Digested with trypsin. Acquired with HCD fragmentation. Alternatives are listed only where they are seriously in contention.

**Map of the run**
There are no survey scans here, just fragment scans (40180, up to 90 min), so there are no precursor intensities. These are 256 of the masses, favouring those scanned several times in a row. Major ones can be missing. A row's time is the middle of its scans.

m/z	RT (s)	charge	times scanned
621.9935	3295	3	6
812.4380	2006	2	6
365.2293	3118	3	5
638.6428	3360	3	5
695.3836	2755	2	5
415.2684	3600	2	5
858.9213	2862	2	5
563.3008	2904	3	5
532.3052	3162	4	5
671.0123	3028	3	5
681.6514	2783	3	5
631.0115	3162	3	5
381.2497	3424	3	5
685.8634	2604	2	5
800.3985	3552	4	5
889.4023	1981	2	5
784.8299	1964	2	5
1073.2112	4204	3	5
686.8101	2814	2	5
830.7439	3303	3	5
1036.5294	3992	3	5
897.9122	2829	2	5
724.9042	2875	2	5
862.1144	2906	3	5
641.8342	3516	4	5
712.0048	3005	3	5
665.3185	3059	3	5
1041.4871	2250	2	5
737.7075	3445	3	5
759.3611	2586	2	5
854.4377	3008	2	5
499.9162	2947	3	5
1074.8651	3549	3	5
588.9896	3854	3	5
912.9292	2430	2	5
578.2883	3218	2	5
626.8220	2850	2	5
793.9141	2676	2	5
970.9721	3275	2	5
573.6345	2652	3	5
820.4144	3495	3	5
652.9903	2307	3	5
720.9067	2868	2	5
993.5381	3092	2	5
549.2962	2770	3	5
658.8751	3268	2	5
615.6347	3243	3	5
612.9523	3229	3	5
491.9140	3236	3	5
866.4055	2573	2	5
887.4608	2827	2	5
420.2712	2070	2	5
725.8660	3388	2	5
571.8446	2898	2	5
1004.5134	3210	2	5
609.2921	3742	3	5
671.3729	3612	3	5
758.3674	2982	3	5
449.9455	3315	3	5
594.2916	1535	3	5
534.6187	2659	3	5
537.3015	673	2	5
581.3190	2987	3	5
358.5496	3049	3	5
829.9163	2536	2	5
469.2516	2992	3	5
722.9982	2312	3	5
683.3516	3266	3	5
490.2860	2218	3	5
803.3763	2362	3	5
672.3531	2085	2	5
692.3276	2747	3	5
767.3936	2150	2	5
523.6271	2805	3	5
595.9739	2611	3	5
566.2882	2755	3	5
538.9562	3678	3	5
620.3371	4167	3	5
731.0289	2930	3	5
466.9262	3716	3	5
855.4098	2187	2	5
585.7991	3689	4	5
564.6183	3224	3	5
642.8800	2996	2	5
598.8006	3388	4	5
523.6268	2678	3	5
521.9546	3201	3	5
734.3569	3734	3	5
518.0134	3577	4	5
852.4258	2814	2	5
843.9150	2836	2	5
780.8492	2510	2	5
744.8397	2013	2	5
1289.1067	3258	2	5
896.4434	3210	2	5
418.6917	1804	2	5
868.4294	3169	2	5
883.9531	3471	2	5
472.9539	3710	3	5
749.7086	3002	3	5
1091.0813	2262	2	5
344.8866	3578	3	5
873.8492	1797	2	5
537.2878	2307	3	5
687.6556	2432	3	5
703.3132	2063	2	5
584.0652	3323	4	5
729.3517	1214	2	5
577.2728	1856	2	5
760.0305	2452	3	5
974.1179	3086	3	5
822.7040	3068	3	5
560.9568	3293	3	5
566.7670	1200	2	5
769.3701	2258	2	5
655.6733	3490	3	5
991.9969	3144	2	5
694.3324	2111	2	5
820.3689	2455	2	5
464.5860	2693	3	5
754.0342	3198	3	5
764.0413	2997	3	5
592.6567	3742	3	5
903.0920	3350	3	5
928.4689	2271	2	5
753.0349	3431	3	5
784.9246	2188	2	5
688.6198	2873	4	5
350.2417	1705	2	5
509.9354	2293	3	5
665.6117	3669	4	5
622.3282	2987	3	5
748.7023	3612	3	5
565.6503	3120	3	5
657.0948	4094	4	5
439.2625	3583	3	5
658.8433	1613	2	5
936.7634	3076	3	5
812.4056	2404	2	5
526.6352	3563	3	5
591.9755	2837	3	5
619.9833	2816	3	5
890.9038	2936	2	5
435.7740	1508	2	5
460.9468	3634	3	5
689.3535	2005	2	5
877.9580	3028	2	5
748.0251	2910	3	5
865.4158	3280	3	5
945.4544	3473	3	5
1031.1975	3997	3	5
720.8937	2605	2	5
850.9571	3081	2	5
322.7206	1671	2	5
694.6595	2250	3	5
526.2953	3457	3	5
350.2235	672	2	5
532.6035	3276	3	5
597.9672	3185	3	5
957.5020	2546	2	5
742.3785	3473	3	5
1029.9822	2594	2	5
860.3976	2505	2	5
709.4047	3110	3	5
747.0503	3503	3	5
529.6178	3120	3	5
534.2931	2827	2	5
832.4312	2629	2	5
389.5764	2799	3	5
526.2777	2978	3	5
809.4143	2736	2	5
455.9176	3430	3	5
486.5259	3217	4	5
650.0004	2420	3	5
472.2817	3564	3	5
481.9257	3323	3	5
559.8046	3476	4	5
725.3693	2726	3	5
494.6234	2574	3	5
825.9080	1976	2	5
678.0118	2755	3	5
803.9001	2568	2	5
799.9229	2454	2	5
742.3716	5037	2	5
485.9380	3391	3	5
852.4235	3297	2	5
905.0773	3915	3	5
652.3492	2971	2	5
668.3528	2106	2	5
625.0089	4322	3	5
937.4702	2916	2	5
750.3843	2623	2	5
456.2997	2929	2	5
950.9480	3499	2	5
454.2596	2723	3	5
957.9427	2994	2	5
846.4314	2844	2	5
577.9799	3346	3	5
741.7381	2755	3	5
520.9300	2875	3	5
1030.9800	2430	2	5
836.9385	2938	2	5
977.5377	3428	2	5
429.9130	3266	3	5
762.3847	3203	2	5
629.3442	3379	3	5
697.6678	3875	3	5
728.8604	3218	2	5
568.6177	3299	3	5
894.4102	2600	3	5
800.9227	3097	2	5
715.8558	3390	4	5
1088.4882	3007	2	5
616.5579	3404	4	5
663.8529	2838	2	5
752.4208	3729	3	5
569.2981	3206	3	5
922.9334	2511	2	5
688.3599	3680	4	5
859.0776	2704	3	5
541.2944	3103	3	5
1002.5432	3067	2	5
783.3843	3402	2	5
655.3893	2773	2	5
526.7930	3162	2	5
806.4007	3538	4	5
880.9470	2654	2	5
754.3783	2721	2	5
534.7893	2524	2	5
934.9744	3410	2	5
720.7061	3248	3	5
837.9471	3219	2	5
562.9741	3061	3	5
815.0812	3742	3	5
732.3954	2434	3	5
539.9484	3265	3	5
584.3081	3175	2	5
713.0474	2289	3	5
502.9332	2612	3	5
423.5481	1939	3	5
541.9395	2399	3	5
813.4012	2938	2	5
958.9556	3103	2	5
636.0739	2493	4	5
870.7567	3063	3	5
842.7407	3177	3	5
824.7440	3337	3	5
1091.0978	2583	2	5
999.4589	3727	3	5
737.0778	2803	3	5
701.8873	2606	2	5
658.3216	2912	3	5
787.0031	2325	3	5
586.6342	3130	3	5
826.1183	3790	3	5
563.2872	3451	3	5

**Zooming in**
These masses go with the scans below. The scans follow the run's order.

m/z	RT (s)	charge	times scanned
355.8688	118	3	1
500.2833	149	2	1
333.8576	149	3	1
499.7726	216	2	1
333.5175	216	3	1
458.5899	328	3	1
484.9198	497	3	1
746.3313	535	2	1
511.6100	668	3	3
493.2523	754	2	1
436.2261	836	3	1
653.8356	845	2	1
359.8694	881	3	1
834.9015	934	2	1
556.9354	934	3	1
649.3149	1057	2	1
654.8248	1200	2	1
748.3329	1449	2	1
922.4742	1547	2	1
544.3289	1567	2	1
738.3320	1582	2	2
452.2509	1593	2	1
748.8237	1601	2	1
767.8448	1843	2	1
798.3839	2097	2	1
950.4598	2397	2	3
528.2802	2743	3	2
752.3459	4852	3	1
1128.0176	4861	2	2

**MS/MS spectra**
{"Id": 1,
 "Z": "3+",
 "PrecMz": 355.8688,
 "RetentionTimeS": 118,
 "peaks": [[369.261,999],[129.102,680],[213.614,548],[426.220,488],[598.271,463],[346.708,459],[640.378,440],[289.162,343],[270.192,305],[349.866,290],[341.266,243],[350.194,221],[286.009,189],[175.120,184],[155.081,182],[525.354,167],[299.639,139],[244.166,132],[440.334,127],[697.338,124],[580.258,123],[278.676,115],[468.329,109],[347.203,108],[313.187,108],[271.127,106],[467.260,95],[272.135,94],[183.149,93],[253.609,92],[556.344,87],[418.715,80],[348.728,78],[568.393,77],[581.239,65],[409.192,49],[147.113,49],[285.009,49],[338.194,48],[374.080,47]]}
Top candidate: RIVVGDHNR (very strong)
Peak annotations: b3 (369.261), y3++ (213.614), y3 (426.220), y5 (598.271), b6 (640.378), y2 (289.162), b2 (270.192), parent-H2O+++ (349.866), a3 (341.266), parent-NH3+++ (350.194), y1 (175.120), b5 (525.354), y5++ (299.639), a4 (440.334), y6 (697.338), y5-H2O (580.258), b4 (468.329), y4++ (271.127), y2-NH3 (272.135), y5-NH3 (581.239), y3-NH3 (409.192)

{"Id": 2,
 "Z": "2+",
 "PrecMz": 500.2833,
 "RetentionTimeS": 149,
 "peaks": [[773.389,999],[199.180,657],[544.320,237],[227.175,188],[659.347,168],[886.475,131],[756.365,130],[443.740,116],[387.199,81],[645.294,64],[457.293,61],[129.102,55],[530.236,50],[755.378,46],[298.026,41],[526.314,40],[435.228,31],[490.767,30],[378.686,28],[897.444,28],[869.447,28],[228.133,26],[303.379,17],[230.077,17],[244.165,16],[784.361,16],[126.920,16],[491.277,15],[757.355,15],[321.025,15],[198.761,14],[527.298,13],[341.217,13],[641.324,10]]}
Top candidate: IINDSGRPK (very strong)
Peak annotations: y7 (773.389), a2 (199.180), y5 (544.320), b2 (227.175), y6 (659.347), y8 (886.475), y7-NH3 (756.365), y8++ (443.740), y7++ (387.199), y4 (457.293), y1-H2O (129.102), y7-H2O (755.378), y5-H2O (526.314), y8-NH3++ (435.228), y7-NH3++ (378.686), y8-NH3 (869.447), int. IN (228.133), int. ND (230.077), y2 (244.165), parent-H2O++ (491.277), y5-NH3 (527.298), b3 (341.217)

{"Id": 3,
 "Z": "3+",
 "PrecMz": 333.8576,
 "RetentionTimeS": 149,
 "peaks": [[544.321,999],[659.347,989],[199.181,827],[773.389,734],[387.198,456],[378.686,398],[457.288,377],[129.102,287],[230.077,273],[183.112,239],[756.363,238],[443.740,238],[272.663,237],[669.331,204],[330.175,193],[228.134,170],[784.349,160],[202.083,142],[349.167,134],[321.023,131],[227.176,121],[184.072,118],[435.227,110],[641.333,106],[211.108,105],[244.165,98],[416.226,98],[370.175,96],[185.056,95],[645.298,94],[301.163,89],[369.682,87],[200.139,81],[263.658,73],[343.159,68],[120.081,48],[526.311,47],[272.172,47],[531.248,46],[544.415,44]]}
The same neutral mass as scan 2, in a different charge state and at about the same time. Recurring here: that scan's b2, y2, y4, y5, y6, y7, y7++ and y8++.
Top candidate: IINDSGRPK (very strong)
Peak annotations: y5 (544.321), y6 (659.347), a2 (199.181), y7 (773.389), y7++ (387.198), y7-NH3++ (378.686), y4 (457.288), y1-H2O (129.102), int. ND (230.077), y7-NH3 (756.363), y8++ (443.740), y5++ (272.663), y6++ (330.175), int. IN (228.134), int. ND-CO (202.083), b2 (227.176), y8-NH3++ (435.227), y6-H2O (641.333), y2 (244.165), int. SGR (301.163), int. IN-CO (200.139), y5-H2O++ (263.658), int. IND (343.159), y5-H2O (526.311)

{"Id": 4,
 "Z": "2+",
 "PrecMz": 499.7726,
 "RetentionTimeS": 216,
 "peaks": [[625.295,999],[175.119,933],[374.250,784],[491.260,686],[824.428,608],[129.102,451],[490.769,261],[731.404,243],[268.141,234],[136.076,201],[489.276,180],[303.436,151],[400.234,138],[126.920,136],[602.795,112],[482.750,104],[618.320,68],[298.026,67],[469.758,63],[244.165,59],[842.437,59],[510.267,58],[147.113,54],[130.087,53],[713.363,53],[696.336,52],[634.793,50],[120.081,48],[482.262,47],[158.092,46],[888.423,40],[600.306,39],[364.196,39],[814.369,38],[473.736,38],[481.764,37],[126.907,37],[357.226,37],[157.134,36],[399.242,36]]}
Top candidate: [Gln->pyro-Glu]-QRLEDAKR (very strong)
Peak annotations: b5 (625.295), y1 (175.119), y3 (374.250), parent-NH3++ (491.260), b7 (824.428), parent-H2O++ (490.769), y6 (731.404), b2 (268.141), y4 (489.276), y5 (618.320), b4 (510.267), b6 (696.336), y1-NH3 (158.092), y5-H2O (600.306), b3-NH3 (364.196), y3-NH3 (357.226)

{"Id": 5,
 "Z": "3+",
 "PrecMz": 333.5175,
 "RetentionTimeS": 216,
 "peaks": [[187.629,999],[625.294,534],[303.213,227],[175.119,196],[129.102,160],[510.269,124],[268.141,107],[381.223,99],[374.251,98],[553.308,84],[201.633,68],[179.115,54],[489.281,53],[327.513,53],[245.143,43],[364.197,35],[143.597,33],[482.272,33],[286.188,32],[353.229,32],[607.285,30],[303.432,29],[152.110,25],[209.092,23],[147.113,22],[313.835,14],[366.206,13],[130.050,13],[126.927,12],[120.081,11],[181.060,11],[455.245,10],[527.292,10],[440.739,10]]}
The same neutral mass as scan 4, at another charge and at about the same time. Recurring here: that scan's b2, b4, b5, y1, y3 and y4.
Top candidate: [Gln->pyro-Glu]-QRLEDAKR (very strong)
Peak annotations: y3++ (187.629), b5 (625.294), y2 (303.213), y1 (175.119), b4 (510.269), b2 (268.141), b3 (381.223), y3 (374.251), y3-NH3++ (179.115), y4 (489.281), parent-H2O+++ (327.513), y4++ (245.143), b3-NH3 (364.197), y2-NH3++ (143.597), a4 (482.272), y2-NH3 (286.188), a3 (353.229), b5-H2O (607.285), y2++ (152.110), y6++ (366.206)

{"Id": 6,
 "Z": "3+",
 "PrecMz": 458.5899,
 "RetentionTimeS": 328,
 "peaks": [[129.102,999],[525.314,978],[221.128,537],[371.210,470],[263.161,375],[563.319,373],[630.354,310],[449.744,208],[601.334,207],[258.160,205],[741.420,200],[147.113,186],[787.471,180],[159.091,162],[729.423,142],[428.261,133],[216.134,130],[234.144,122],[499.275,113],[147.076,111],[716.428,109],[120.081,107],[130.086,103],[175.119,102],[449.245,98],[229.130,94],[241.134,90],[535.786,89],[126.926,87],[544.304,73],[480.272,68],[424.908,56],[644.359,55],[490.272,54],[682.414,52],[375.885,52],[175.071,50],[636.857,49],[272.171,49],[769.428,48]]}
Top candidate: TFKEQSKPGVPR (very strong)
Peak annotations: y5 (525.314), a2 (221.128), y5++ (263.161), y10++ (563.319), y4 (428.261), y9++ (499.275), immonium F (120.081), y1 (175.119), y11+++ (424.908), y9-H2O++ (490.272), y10+++ (375.885), y11++ (636.857), y2 (272.171)

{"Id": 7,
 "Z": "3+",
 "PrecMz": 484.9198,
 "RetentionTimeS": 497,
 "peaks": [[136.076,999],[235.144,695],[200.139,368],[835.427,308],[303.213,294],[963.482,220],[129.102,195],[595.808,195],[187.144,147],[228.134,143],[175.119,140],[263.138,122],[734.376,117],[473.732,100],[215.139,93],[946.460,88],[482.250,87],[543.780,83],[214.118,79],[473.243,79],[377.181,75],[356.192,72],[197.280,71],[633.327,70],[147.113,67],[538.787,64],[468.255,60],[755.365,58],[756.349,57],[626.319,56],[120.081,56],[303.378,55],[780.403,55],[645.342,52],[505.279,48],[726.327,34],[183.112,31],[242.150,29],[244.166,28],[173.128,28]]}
Top candidate: YVNIQTTQSDKR (very strong)
Peak annotations: immonium Y (136.076), a2 (235.144), int. NI-CO (200.139), y7 (835.427), y2 (303.213), y8 (963.482), y10++ (595.808), int. NI (228.134), y1 (175.119), b2 (263.138), y6 (734.376), y8-NH3++ (473.732), y8-NH3 (946.460), y8++ (482.250), int. VN (214.118), b4-NH3 (473.243), b3 (377.181), int. NIQ (356.192), y5 (633.327), y9++ (538.787), y11++ (645.342), int. IQ (242.150)

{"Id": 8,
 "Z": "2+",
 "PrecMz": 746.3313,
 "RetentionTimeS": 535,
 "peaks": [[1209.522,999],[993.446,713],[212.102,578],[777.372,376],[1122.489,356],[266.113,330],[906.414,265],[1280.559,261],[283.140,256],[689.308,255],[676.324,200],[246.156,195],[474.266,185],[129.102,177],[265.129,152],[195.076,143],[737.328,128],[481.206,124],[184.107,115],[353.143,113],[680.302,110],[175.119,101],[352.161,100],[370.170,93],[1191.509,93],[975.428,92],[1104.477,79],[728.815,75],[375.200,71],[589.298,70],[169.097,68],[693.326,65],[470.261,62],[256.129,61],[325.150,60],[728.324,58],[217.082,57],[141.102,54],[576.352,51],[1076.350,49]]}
Top candidate: NPASESETSDVEAR (very strong)
Peak annotations: y11 (1209.522), y9 (993.446), b2 (212.102), y7 (777.372), y10 (1122.489), b3-NH3 (266.113), y8 (906.414), y12 (1280.559), b3 (283.140), y13++ (689.308), y6 (676.324), y2 (246.156), y4 (474.266), b3-H2O (265.129), b2-NH3 (195.076), parent-H2O++ (737.328), b5-H2O (481.206), a2 (184.107), b4-NH3 (353.143), y13-H2O++ (680.302), y1 (175.119), b4-H2O (352.161), b4 (370.170), y11-H2O (1191.509), y9-H2O (975.428), y10-H2O (1104.477), y3 (375.200), y5 (589.298), int. PA (169.097), int. PAS (256.129), int. SE (217.082), int. PA-CO (141.102)

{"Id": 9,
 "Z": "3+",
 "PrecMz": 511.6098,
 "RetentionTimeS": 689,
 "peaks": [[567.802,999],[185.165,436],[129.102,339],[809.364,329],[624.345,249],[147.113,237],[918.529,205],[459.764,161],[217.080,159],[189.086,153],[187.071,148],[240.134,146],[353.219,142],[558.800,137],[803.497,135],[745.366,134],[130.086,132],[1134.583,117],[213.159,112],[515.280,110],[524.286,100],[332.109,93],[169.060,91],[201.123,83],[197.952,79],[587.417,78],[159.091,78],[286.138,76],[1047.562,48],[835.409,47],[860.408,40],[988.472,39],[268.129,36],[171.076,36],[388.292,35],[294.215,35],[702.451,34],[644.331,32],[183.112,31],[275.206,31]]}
Top candidate: EGVISEDTDAKLKK (very strong)
Peak annotations: y10++ (567.802), int. VI-CO (185.165), y1-H2O (129.102), y11++ (624.345), y1 (147.113), y8 (918.529), y8++ (459.764), int. SE (217.080), int. SE-CO (189.086), b2 (187.071), y10-H2O++ (558.800), y7 (803.497), y1-NH3 (130.086), y10 (1134.583), int. VI (213.159), y9-H2O++ (515.280), y9++ (524.286), int. SED (332.109), b2-H2O (169.060), int. IS (201.123), y5 (587.417), b3 (286.138), y9 (1047.562), b3-H2O (268.129), y3 (388.292), y5++ (294.215), y6 (702.451), int. IS-H2O (183.112), y2 (275.206)

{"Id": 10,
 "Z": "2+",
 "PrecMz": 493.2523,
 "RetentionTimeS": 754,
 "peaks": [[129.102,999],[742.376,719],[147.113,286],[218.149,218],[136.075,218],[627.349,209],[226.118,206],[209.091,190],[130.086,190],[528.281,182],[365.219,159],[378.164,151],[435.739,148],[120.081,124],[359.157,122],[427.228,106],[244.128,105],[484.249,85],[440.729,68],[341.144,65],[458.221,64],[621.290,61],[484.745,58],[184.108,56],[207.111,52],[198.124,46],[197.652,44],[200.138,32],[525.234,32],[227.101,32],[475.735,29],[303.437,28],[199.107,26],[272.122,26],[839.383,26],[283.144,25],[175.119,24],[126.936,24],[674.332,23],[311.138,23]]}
Top candidate: DKDVYFAK (very strong)
Peak annotations: y1-H2O (129.102), y6 (742.376), y1 (147.113), y2 (218.149), immonium Y (136.075), y5 (627.349), b2-H2O (226.118), y1-NH3 (130.086), y4 (528.281), y3 (365.219), int. DVY (378.164), y7++ (435.739), immonium F (120.081), b3 (359.157), y7-NH3++ (427.228), b2 (244.128), parent-H2O++ (484.249), b3-H2O (341.144), b4 (458.221), b5 (621.290), y2-H2O (200.138), int. DVYF (525.234), b2-NH3 (227.101), int. YF-CO (283.144), int. YF (311.138)

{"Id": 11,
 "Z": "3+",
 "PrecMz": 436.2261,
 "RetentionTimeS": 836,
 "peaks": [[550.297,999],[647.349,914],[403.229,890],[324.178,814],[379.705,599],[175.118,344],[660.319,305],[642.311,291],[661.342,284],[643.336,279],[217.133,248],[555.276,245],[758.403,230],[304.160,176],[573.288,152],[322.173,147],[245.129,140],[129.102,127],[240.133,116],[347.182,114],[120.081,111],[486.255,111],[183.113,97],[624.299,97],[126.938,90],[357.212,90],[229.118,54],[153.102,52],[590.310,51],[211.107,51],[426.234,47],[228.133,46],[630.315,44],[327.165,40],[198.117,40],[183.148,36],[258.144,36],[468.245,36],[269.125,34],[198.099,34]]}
Top candidate: KEVESSPFVER (very strong)
Peak annotations: y4 (550.297), y5 (647.349), y3 (403.229), y5++ (324.178), y1 (175.118), b6 (660.319), b6-H2O (642.311), int. PF-CO (217.133), b5-H2O (555.276), y2 (304.160), b5 (573.288), int. PF (245.129), b2-H2O (240.133), immonium F (120.081), b4 (486.255), b3 (357.212), int. EV (229.118), int. EV-H2O (211.107), b2 (258.144), b4-H2O (468.245)

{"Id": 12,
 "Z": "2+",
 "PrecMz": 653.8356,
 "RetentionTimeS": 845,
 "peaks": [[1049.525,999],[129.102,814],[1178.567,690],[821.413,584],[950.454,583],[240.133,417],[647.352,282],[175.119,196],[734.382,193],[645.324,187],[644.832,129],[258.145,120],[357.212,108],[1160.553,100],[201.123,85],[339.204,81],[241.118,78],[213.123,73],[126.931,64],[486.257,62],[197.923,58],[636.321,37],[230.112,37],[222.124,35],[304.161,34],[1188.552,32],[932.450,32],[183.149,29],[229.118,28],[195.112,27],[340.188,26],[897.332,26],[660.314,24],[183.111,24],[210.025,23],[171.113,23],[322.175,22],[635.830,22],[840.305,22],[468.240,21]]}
The same neutral mass as scan 11, in a different charge state and at about the same time. Shared peaks include that scan's b2, b3, b4, b6, y1, y2 and y5.
Top candidate: KEVESSPFVER (very strong)
Peak annotations: y9 (1049.525), y10 (1178.567), y7 (821.413), y8 (950.454), b2-H2O (240.133), y5 (647.352), y1 (175.119), y6 (734.382), parent-NH3++ (645.324), parent-H2O++ (644.832), b2 (258.145), b3 (357.212), y10-H2O (1160.553), int. EV-CO (201.123), b3-H2O (339.204), b2-NH3 (241.118), b4 (486.257), y2 (304.161), y8-H2O (932.450), int. EV (229.118), b3-NH3 (340.188), b6 (660.314), b4-H2O (468.240)

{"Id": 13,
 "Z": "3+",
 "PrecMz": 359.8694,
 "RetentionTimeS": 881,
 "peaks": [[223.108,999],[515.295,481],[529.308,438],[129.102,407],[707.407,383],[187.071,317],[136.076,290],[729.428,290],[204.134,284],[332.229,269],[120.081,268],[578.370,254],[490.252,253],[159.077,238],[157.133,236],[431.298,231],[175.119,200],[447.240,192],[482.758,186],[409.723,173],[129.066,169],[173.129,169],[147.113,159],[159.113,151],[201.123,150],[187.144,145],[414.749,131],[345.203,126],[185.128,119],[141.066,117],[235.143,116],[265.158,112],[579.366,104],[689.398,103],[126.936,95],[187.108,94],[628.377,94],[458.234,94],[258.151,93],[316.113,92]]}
Top candidate: IAGEEFVKGK (very strong)
Peak annotations: y1-H2O (129.102), y6 (707.407), y2 (204.134), y3 (332.229), immonium F (120.081), y5 (578.370), a2 (157.133), y4 (431.298), y8++ (447.240), y9++ (482.758), y7-H2O++ (409.723), y1 (147.113), y6-H2O++ (345.203), b2 (185.128), y6-H2O (689.398), y2-NH3 (187.108), int. GEE (316.113)

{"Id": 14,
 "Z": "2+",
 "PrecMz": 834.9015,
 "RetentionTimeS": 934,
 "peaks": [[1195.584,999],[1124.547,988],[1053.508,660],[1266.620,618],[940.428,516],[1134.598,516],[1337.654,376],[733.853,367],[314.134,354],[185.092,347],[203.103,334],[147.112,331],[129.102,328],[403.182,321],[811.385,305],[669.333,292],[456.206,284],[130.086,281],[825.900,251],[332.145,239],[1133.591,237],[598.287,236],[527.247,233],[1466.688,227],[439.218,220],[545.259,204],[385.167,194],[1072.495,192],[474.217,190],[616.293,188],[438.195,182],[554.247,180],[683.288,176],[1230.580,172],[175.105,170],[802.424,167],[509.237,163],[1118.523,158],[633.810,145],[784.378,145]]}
Top candidate: TTEAAAAIEKEDYEK (very strong)
Peak annotations: y10 (1195.584), y9 (1124.547), y8 (1053.508), y11 (1266.620), y7 (940.428), y12 (1337.654), y13++ (733.853), b3-H2O (314.134), b2-H2O (185.092), b2 (203.103), y1 (147.112), y1-H2O (129.102), b4 (403.182), y6 (811.385), y12++ (669.333), b5-H2O (456.206), y1-NH3 (130.086), parent-H2O++ (825.900), b3 (332.145), b6-H2O (527.247), y13 (1466.688), y3 (439.218), b6 (545.259), b4-H2O (385.167), b5 (474.217), b7 (616.293), y4 (554.247), y5 (683.288), b12 (1230.580), a2 (175.105), y11++ (633.810), y14++ (784.378)

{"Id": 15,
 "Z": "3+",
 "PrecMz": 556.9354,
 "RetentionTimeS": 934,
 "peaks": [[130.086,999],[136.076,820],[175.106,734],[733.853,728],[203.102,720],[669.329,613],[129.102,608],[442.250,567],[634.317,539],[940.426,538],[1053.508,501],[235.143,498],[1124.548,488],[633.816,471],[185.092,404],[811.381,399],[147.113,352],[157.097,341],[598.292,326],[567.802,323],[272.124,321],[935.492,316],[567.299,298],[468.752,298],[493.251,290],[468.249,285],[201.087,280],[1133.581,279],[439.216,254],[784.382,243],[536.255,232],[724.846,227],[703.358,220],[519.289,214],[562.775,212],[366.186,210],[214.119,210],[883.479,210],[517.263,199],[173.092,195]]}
Same neutral mass as scan 14, in a different charge state and at about the same time. Shared peaks include scan 14's y6, y7, y8, y9, y11++, y12++, y13++ and y14++.
Top candidate: TTEAAAAIEKEDYEK (very strong)
Peak annotations: y1-NH3 (130.086), immonium Y (136.076), a2 (175.106), y13++ (733.853), b2 (203.102), y12++ (669.329), y1-H2O (129.102), y11++ 13C (634.317), y7 (940.426), y8 (1053.508), y9 (1124.548), y11++ (633.816), b2-H2O (185.092), y6 (811.381), y1 (147.113), y10++ (598.292), int. EAA (272.124), int. EA (201.087), y3 (439.216), y14++ (784.382), y13-H2O++ (724.846), y9++ (562.775), int. AAA (214.119), int. EA-CO (173.092)

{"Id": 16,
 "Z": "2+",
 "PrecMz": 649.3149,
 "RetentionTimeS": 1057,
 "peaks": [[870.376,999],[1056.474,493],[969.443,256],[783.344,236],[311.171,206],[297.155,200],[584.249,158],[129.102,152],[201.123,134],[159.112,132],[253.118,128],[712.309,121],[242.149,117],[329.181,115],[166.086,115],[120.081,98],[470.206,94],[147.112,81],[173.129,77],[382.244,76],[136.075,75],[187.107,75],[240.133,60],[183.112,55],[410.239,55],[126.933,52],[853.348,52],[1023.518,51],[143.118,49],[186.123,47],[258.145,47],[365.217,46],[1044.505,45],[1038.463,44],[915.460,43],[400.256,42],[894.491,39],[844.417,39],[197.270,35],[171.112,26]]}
Top candidate: AGISVSAQNC[Carbamidomethyl]YK (very strong)
Peak annotations: y7 (870.376), y9 (1056.474), y8 (969.443), y6 (783.344), b4-H2O (311.171), y4 (584.249), y1-H2O (129.102), int. IS (201.123), int. SV-CO (159.112), y5 (712.309), b3 (242.149), b4 (329.181), y3 (470.206), y1 (147.112), int. IS-CO (173.129), immonium Y (136.075), int. SV (187.107), int. GIS-H2O (240.133), int. IS-H2O (183.112), b5-H2O (410.239), y7-NH3 (853.348), int. GI-CO (143.118), int. GIS (258.145), y9-H2O (1038.463), int. GI (171.112)

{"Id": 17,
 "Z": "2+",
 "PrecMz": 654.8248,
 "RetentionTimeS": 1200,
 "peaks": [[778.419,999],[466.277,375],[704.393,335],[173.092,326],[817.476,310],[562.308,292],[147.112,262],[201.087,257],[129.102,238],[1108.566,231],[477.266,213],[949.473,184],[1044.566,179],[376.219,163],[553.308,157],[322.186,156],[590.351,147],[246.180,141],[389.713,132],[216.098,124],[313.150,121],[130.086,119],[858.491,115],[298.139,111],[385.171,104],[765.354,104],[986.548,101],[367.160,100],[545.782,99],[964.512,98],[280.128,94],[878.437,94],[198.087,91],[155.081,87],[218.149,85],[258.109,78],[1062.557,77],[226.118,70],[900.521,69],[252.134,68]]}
Top candidate: AEGSM[Oxidation]LNLTGTAK (very strong)
Peak annotations: y7 (704.393), a2 (173.092), y8 (817.476), y1 (147.112), b2 (201.087), y1-H2O (129.102), y11 (1108.566), y5 (477.266), y11-CH4SO (1044.566), y4 (376.219), y6 (590.351), y1-NH3 (130.086), y11-H2O++ (545.782), y9 (964.512), y2 (218.149), b3 (258.109)

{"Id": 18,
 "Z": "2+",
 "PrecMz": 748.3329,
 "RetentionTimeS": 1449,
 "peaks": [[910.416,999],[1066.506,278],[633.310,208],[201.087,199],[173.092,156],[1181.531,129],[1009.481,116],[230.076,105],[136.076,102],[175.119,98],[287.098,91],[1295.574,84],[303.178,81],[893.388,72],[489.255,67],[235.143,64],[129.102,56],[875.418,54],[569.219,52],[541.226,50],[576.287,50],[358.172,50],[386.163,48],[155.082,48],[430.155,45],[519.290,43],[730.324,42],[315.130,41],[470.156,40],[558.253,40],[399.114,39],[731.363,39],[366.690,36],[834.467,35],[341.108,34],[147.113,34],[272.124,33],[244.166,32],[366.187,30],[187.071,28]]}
Top candidate: AENDGVYNGSWGAR (very strong)
Peak annotations: y8 (910.416), y10 (1066.506), y6 (633.310), b2 (201.087), a2 (173.092), y11 (1181.531), y9 (1009.481), int. ND (230.076), immonium Y (136.076), y1 (175.119), int. NDG (287.098), y12 (1295.574), y3 (303.178), y8-NH3 (893.388), y4 (489.255), b6-NH3 (569.219), y5 (576.287), b4 (430.155), y7-NH3 (730.324), b3 (315.130), b5-NH3 (470.156), int. DGV (272.124)

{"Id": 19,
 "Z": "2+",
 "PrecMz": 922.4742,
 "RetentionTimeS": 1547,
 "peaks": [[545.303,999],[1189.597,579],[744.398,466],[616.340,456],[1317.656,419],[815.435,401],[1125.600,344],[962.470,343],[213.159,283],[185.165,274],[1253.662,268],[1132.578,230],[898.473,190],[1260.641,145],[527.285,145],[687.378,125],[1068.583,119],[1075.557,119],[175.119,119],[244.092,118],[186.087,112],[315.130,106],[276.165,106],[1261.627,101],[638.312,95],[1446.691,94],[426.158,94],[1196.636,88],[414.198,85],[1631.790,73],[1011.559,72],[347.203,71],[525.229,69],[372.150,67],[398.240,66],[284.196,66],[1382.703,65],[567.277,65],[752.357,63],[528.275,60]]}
Top candidate: IVANEGAGGLM[Oxidation]AGAAPTATR (very strong)
Peak annotations: y5 (545.303), y13 (1189.597), y8 (744.398), y6 (616.340), y15 (1317.656), y9 (815.435), y13-CH4SO (1125.600), y10 (962.470), b2 (213.159), a2 (185.165), y15-CH4SO (1253.662), y12 (1132.578), y10-CH4SO (898.473), y14 (1260.641), b5 (527.285), y7 (687.378), y12-CH4SO (1068.583), y11 (1075.557), y1 (175.119), int. NE (244.092), int. AN (186.087), int. ANE (315.130), y2 (276.165), b7-NH3 (638.312), y16 (1446.691), y14-CH4SO (1196.636), int. VANE (414.198), y18 (1631.790), y11-CH4SO (1011.559), y3 (347.203), int. ANEG (372.150), b4 (398.240), b3 (284.196), y16-CH4SO (1382.703), b6-NH3 (567.277), b9-NH3 (752.357), y5-NH3 (528.275)

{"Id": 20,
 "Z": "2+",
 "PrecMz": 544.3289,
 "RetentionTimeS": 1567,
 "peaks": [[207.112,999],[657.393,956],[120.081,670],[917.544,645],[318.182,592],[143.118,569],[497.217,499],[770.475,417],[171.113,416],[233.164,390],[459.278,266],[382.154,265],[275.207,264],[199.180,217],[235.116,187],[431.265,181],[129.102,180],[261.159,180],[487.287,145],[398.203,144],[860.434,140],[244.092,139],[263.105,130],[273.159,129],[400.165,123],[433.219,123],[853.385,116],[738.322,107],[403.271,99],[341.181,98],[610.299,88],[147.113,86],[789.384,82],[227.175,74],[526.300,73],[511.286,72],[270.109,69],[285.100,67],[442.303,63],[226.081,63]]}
Top candidate: AVFIIGPDKK (very strong)
Peak annotations: y6 (657.393), immonium F (120.081), y8 (917.544), b3 (318.182), a2 (143.118), y7 (770.475), b2 (171.113), int. FI-CO (233.164), y8++ (459.278), y2 (275.207), int. II-CO (199.180), b4 (431.265), y1-H2O (129.102), int. FI (261.159), y4 (487.287), int. GPDK (398.203), a4 (403.271), int. PDK (341.181), y1 (147.113), int. II (227.175), y5-H2O (526.300), int. GPD (270.109)
Likely also present: SFNELPHM[Oxidation]P (2+, m/z 544.25): y2 (263.105), y3 (400.165), y4 (497.217), y5 (610.299), y7 (853.385)

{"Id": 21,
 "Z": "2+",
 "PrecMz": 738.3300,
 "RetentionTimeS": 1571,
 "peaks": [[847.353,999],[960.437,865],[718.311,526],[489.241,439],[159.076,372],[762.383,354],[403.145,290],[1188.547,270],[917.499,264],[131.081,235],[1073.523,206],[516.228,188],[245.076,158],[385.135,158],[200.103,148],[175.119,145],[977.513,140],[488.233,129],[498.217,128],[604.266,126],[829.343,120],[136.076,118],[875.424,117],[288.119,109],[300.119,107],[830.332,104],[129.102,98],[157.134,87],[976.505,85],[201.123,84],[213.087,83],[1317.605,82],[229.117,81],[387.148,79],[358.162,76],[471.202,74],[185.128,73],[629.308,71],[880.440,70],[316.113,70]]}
Top candidate: SAEDLLENN[Deamidated]GQER (strong)
Peak annotations: y7 (847.353), y8 (960.437), y6 (718.311), y4 (489.241), b2 (159.076), b4 (403.145), y10 (1188.547), a2 (131.081), y9 (1073.523), b5 (516.228), int. ED (245.076), b4-H2O (385.135), y1 (175.119), a5 (488.233), b5-H2O (498.217), y5 (604.266), y7-H2O (829.343), b3 (288.119), y7-NH3 (830.332), int. DL-CO (201.123), int. DL (229.117), int. EDL (358.162), b6 (629.308), int. AED (316.113)

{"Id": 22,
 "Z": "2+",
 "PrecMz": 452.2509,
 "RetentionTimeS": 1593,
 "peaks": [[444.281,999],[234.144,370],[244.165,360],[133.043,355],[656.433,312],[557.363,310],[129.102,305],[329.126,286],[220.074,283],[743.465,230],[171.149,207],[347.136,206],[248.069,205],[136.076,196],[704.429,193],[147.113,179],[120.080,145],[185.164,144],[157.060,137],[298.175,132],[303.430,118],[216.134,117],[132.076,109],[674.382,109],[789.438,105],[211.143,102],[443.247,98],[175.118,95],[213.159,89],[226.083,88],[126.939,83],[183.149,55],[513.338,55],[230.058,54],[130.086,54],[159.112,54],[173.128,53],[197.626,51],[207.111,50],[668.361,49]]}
Top candidate: C[Carbamidomethyl]SVLPLSK (very strong)
Peak annotations: y4 (444.281), y2 (234.144), a1 (133.043), y6 (656.433), y5 (557.363), y1-H2O (129.102), b3-H2O (329.126), a2 (220.074), y7 (743.465), b3 (347.136), b2 (248.069), y1 (147.113), int. VL-CO (185.164), int. PLS (298.175), y2-H2O (216.134), int. LP (211.143), parent-H2O++ (443.247), int. VL (213.159), int. LP-CO (183.149), b2-H2O (230.058), y1-NH3 (130.086)

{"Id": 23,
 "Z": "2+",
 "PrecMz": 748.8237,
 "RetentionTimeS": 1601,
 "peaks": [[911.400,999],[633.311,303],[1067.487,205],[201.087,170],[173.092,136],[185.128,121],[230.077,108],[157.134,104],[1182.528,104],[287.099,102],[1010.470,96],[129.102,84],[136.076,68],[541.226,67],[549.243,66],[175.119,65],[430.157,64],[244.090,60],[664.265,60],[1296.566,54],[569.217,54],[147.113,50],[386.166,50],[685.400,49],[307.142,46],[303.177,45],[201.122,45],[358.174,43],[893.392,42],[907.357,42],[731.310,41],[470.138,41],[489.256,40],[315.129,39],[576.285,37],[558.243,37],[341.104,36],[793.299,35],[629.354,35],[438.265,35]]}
Compared with scan 18, the neutral mass is about 0.98 Da heavier. The peaks in common include that scan's b2, b3, b4, y1, y3, y4, y5 and y6. Shifted by that mass: scan 18's y8 to 911.400, y9 to 1010.470, y10 to 1067.487, y12 to 1296.566.
Top candidate: AENDGVYN[Deamidated]GSWGAR (very strong)
Peak annotations: y8 (911.400), y6 (633.311), y10 (1067.487), b2 (201.087), a2 (173.092), int. ND (230.077), int. NDG (287.099), y9 (1010.470), immonium Y (136.076), y1 (175.119), b4 (430.157), y12 (1296.566), b6-NH3 (569.217), int. NDGV (386.166), y3 (303.177), y8-H2O (893.392), y4 (489.256), b3 (315.129), y5 (576.285)

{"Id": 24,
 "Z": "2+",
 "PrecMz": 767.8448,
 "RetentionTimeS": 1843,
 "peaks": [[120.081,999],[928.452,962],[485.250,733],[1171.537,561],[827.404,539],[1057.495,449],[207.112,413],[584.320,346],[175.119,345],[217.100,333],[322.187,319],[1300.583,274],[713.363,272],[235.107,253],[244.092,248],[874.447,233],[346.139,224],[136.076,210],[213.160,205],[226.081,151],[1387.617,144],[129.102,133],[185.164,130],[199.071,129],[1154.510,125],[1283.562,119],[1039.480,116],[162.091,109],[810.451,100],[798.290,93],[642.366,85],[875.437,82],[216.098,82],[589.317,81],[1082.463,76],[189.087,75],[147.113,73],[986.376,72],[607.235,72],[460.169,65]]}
Top candidate: FSENETNEVYFR (very strong)
Peak annotations: immonium F (120.081), y7 (928.452), y3 (485.250), y9 (1171.537), y6 (827.404), y8 (1057.495), a2 (207.112), y4 (584.320), y1 (175.119), b2-H2O (217.100), y2 (322.187), y10 (1300.583), y5 (713.363), b2 (235.107), int. EN (244.092), b3-H2O (346.139), immonium Y (136.076), int. EN-H2O (226.081), y11 (1387.617), y9-NH3 (1154.510), y10-NH3 (1283.562), y8-H2O (1039.480), int. TN (216.098), b5 (607.235), int. SENE (460.169)

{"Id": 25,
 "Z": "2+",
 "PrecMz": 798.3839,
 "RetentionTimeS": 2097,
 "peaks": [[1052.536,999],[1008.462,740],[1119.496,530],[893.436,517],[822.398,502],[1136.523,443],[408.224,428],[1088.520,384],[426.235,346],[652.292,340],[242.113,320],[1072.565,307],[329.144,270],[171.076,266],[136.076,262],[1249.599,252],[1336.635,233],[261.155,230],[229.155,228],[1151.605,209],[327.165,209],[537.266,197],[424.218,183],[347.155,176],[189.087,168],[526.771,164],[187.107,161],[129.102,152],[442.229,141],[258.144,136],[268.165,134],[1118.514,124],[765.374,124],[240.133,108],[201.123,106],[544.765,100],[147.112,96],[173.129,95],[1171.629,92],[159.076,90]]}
Top candidate: TSASLQDAGIDEFGGK (very strong)
Peak annotations: y10 (1008.462), y11-NH3 (1119.496), y9 (893.436), y8 (822.398), y11 (1136.523), y4 (408.224), y6 (652.292), b3-H2O (242.113), b4-H2O (329.144), b2-H2O (171.076), y12 (1249.599), y13 (1336.635), y3 (261.155), y5 (537.266), b4 (347.155), b2 (189.087), y2-NH3 (187.107), y1-H2O (129.102), b5-H2O (442.229), y11-H2O (1118.514), y7 (765.374), int. SL (201.123), y1 (147.112), int. SL-CO (173.129), int. SA (159.076)

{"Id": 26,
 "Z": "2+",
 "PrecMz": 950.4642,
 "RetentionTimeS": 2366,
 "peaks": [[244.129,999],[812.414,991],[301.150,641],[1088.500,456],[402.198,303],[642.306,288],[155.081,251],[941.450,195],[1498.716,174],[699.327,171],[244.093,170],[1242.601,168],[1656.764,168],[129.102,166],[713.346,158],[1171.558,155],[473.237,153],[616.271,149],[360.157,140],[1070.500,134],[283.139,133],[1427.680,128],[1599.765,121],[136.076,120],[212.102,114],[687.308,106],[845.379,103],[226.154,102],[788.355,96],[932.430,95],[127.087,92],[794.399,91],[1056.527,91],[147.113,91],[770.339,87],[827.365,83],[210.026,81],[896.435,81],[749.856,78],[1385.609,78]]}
Top candidate: LGPKDSDVPFDAGQATGPGA (strong)
Peak annotations: y3 (244.129), b8 (812.414), y4 (301.150), y12 (1088.500), y5 (402.198), int. PKDSDV (642.306), int. GP (155.081), parent-H2O++ (941.450), b15 (1498.716), int. DAG (244.093), b12 (1242.601), b7 (713.346), b11 (1171.558), y6 (473.237), int. PFDAGQ (616.271), int. PFD (360.157), y4-H2O (283.139), b14 (1427.680), b16 (1599.765), int. GPG (212.102), int. PK (226.154), int. GP-CO (127.087), b8-H2O (794.399), b10 (1056.527), b15++ (749.856)

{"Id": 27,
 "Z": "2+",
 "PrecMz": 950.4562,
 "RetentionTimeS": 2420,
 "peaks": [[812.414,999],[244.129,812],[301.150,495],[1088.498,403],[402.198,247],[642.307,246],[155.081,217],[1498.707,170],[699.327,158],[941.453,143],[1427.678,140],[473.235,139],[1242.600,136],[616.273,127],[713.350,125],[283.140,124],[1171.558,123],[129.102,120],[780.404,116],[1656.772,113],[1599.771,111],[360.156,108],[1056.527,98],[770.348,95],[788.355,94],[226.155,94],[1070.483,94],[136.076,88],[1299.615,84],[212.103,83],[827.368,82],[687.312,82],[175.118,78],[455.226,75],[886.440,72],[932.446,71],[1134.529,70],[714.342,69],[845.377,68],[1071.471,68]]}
Same precursor as scan 26. The peaks in common include scan 26's b14, b15, b16, y3, y4, y5, y6 and y12.
Top candidate: LGPKDSDVPFDAGQATGPGA (very strong)
Peak annotations: b8 (812.414), y3 (244.129), y4 (301.150), y12 (1088.498), y5 (402.198), int. PKDSDV (642.307), int. GP (155.081), b15 (1498.707), parent-H2O++ (941.453), b14 (1427.678), y6 (473.235), b12 (1242.600), int. PFDAGQ (616.273), b7 (713.350), y4-H2O (283.140), b11 (1171.558), b17 (1656.772), b16 (1599.771), int. PFD (360.156), b10 (1056.527), int. PK (226.155), y12-H2O (1070.483), b13 (1299.615), int. GPG (212.103), y6-H2O (455.226), b14++ (714.342), y12-NH3 (1071.471)

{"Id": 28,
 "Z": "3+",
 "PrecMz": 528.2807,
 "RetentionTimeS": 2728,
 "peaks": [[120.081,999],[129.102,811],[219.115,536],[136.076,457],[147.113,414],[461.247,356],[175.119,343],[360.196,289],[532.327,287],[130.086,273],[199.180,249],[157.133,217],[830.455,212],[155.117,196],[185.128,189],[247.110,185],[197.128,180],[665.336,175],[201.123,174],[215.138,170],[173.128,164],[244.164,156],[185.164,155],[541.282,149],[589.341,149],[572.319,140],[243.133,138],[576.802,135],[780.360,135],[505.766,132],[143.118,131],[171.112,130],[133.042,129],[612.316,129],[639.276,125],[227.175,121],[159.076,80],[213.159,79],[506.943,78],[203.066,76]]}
Top candidate: M[Oxidation]VLAAAGGVDHDALVK (strong)
Peak annotations: y1-H2O (129.102), a2 (219.115), y1 (147.113), b3 (360.196), y1-NH3 (130.086), b2 (247.110), y11++ (541.282), y12++ (576.802), y10++ (505.766), y13++ (612.316), parent-CH4SO+++ (506.943)

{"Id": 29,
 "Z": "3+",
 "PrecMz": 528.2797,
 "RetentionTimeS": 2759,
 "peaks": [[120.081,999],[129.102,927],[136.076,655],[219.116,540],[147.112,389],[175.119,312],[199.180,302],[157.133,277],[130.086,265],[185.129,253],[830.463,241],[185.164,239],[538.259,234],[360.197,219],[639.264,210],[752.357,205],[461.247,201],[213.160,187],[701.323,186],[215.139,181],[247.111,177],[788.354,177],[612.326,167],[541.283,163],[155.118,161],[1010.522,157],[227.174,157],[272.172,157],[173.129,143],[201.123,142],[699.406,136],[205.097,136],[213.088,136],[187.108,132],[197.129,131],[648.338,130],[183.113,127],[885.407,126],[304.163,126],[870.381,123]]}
Same precursor as scan 28. Shared peaks include scan 28's b2, b3, y1, y11++ and y13++.
Top candidate: M[Oxidation]VLAAAGGVDHDALVK (strong)
Peak annotations: y1-H2O (129.102), a2 (219.116), y1 (147.112), y1-NH3 (130.086), b3 (360.197), b2 (247.111), y13++ (612.326), y11++ (541.283), y10 (1010.522), b2-CH4SO (183.113)

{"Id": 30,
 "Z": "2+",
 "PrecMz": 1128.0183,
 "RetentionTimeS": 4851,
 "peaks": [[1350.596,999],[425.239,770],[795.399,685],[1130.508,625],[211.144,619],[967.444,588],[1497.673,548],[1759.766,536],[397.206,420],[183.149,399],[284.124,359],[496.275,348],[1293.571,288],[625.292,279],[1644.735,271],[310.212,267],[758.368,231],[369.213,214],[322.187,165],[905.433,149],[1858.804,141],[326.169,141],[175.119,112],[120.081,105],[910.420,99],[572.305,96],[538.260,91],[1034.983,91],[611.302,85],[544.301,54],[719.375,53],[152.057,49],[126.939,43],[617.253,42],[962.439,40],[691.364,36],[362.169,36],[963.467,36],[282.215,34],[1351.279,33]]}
Top candidate: ADPLVDFFGYYGDGISSEFR (very strong)
Peak annotations: y12 (1350.596), int. DPLV (425.239), y7 (795.399), y10 (1130.508), int. PL (211.144), y9 (967.444), y13 (1497.673), y15 (1759.766), b4 (397.206), int. PL-CO (183.149), b3 (284.124), b5 (496.275), y11 (1293.571), y5 (625.292), y14 (1644.735), int. PLV (310.212), b7 (758.368), a4 (369.213), y2 (322.187), b8 (905.433), y16 (1858.804), int. DPL (326.169), y1 (175.119), immonium F (120.081), y8 (910.420), int. PLVDF (572.305), y4 (538.260), y18++ (1034.983), b6 (611.302), int. PLVDFF (719.375), int. VDF (362.169)

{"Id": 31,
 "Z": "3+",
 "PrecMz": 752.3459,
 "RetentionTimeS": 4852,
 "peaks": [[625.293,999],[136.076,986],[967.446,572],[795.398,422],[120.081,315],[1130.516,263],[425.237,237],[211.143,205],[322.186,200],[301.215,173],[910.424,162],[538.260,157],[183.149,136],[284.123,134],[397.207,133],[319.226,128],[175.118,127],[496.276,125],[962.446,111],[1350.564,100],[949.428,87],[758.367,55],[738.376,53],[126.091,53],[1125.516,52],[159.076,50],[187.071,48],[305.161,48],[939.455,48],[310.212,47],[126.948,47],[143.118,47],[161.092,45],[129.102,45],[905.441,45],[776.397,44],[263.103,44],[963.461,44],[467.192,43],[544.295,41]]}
The same neutral mass as scan 30, at another charge and at about the same time. Shared peaks include that scan's y1, y2, y4, y5, y7, y8, y9 and y10.
Top candidate: ADPLVDFFGYYGDGISSEFR (very strong)
Peak annotations: y5 (625.293), immonium Y (136.076), y9 (967.446), y7 (795.398), immonium F (120.081), y10 (1130.516), int. DPLV (425.237), int. PL (211.143), y2 (322.186), y8 (910.424), y4 (538.260), int. PL-CO (183.149), b3 (284.123), b4 (397.207), y1 (175.118), b5 (496.276), y9-H2O (949.428), b7 (758.367), y6 (738.376), b10 (1125.516), a2 (159.076), b2 (187.071), y2-NH3 (305.161), int. PLV (310.212), b8 (905.441), int. DF (263.103), int. DFFG (467.192)

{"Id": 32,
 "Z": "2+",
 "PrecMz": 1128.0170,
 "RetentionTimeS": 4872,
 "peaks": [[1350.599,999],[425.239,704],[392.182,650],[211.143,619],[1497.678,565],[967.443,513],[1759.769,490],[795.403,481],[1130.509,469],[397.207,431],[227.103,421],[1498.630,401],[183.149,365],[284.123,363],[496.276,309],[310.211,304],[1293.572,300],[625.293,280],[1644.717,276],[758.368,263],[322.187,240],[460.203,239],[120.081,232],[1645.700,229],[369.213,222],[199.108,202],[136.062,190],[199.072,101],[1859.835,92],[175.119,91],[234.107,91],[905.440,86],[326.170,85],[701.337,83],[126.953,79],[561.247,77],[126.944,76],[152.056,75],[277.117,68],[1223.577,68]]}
Same precursor as scan 30 and at about the same time. Shared peaks include that scan's y7, y9, y10, y11, y12, y13, y14 and y15.
Top candidate: ADPLVDFFGYYGDGISSEFR (very strong)
Peak annotations: y12 (1350.599), int. DPLV (425.239), int. PL (211.143), y13 (1497.678), y9 (967.443), y15 (1759.769), y7 (795.403), y10 (1130.509), b4 (397.207), int. PL-CO (183.149), b3 (284.123), b5 (496.276), int. PLV (310.211), y11 (1293.572), y5 (625.293), y14 (1644.717), b7 (758.368), y2 (322.187), immonium F (120.081), a4 (369.213), y1 (175.119), b8 (905.440), int. DPL (326.170), int. EF (277.117)

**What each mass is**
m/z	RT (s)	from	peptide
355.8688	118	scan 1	RIVVGDHNR
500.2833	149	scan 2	IINDSGRPK
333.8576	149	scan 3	IINDSGRPK
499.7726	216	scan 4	[Gln->pyro-Glu]-QRLEDAKR
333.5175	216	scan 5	[Gln->pyro-Glu]-QRLEDAKR
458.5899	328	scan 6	TFKEQSKPGVPR
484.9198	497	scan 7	YVNIQTTQSDKR
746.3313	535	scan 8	NPASESETSDVEAR
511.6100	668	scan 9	EGVISEDTDAKLKK
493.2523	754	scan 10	DKDVYFAK
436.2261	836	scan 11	KEVESSPFVER
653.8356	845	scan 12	KEVESSPFVER
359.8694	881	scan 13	IAGEEFVKGK
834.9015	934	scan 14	TTEAAAAIEKEDYEK
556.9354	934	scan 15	TTEAAAAIEKEDYEK
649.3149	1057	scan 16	AGISVSAQNC[Carbamidomethyl]YK
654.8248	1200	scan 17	AEGSM[Oxidation]LNLTGTAK
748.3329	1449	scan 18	AENDGVYNGSWGAR
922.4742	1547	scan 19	IVANEGAGGLM[Oxidation]AGAAPTATR
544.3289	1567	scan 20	AVFIIGPDKK
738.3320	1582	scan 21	SAEDLLENN[Deamidated]GQER
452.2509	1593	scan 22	C[Carbamidomethyl]SVLPLSK
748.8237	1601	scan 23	AENDGVYN[Deamidated]GSWGAR
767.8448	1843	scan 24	FSENETNEVYFR
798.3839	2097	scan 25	TSASLQDAGIDEFGGK
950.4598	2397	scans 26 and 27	LGPKDSDVPFDAGQATGPGA
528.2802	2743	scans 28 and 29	M[Oxidation]VLAAAGGVDHDALVK
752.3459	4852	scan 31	ADPLVDFFGYYGDGISSEFR
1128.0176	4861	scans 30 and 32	ADPLVDFFGYYGDGISSEFR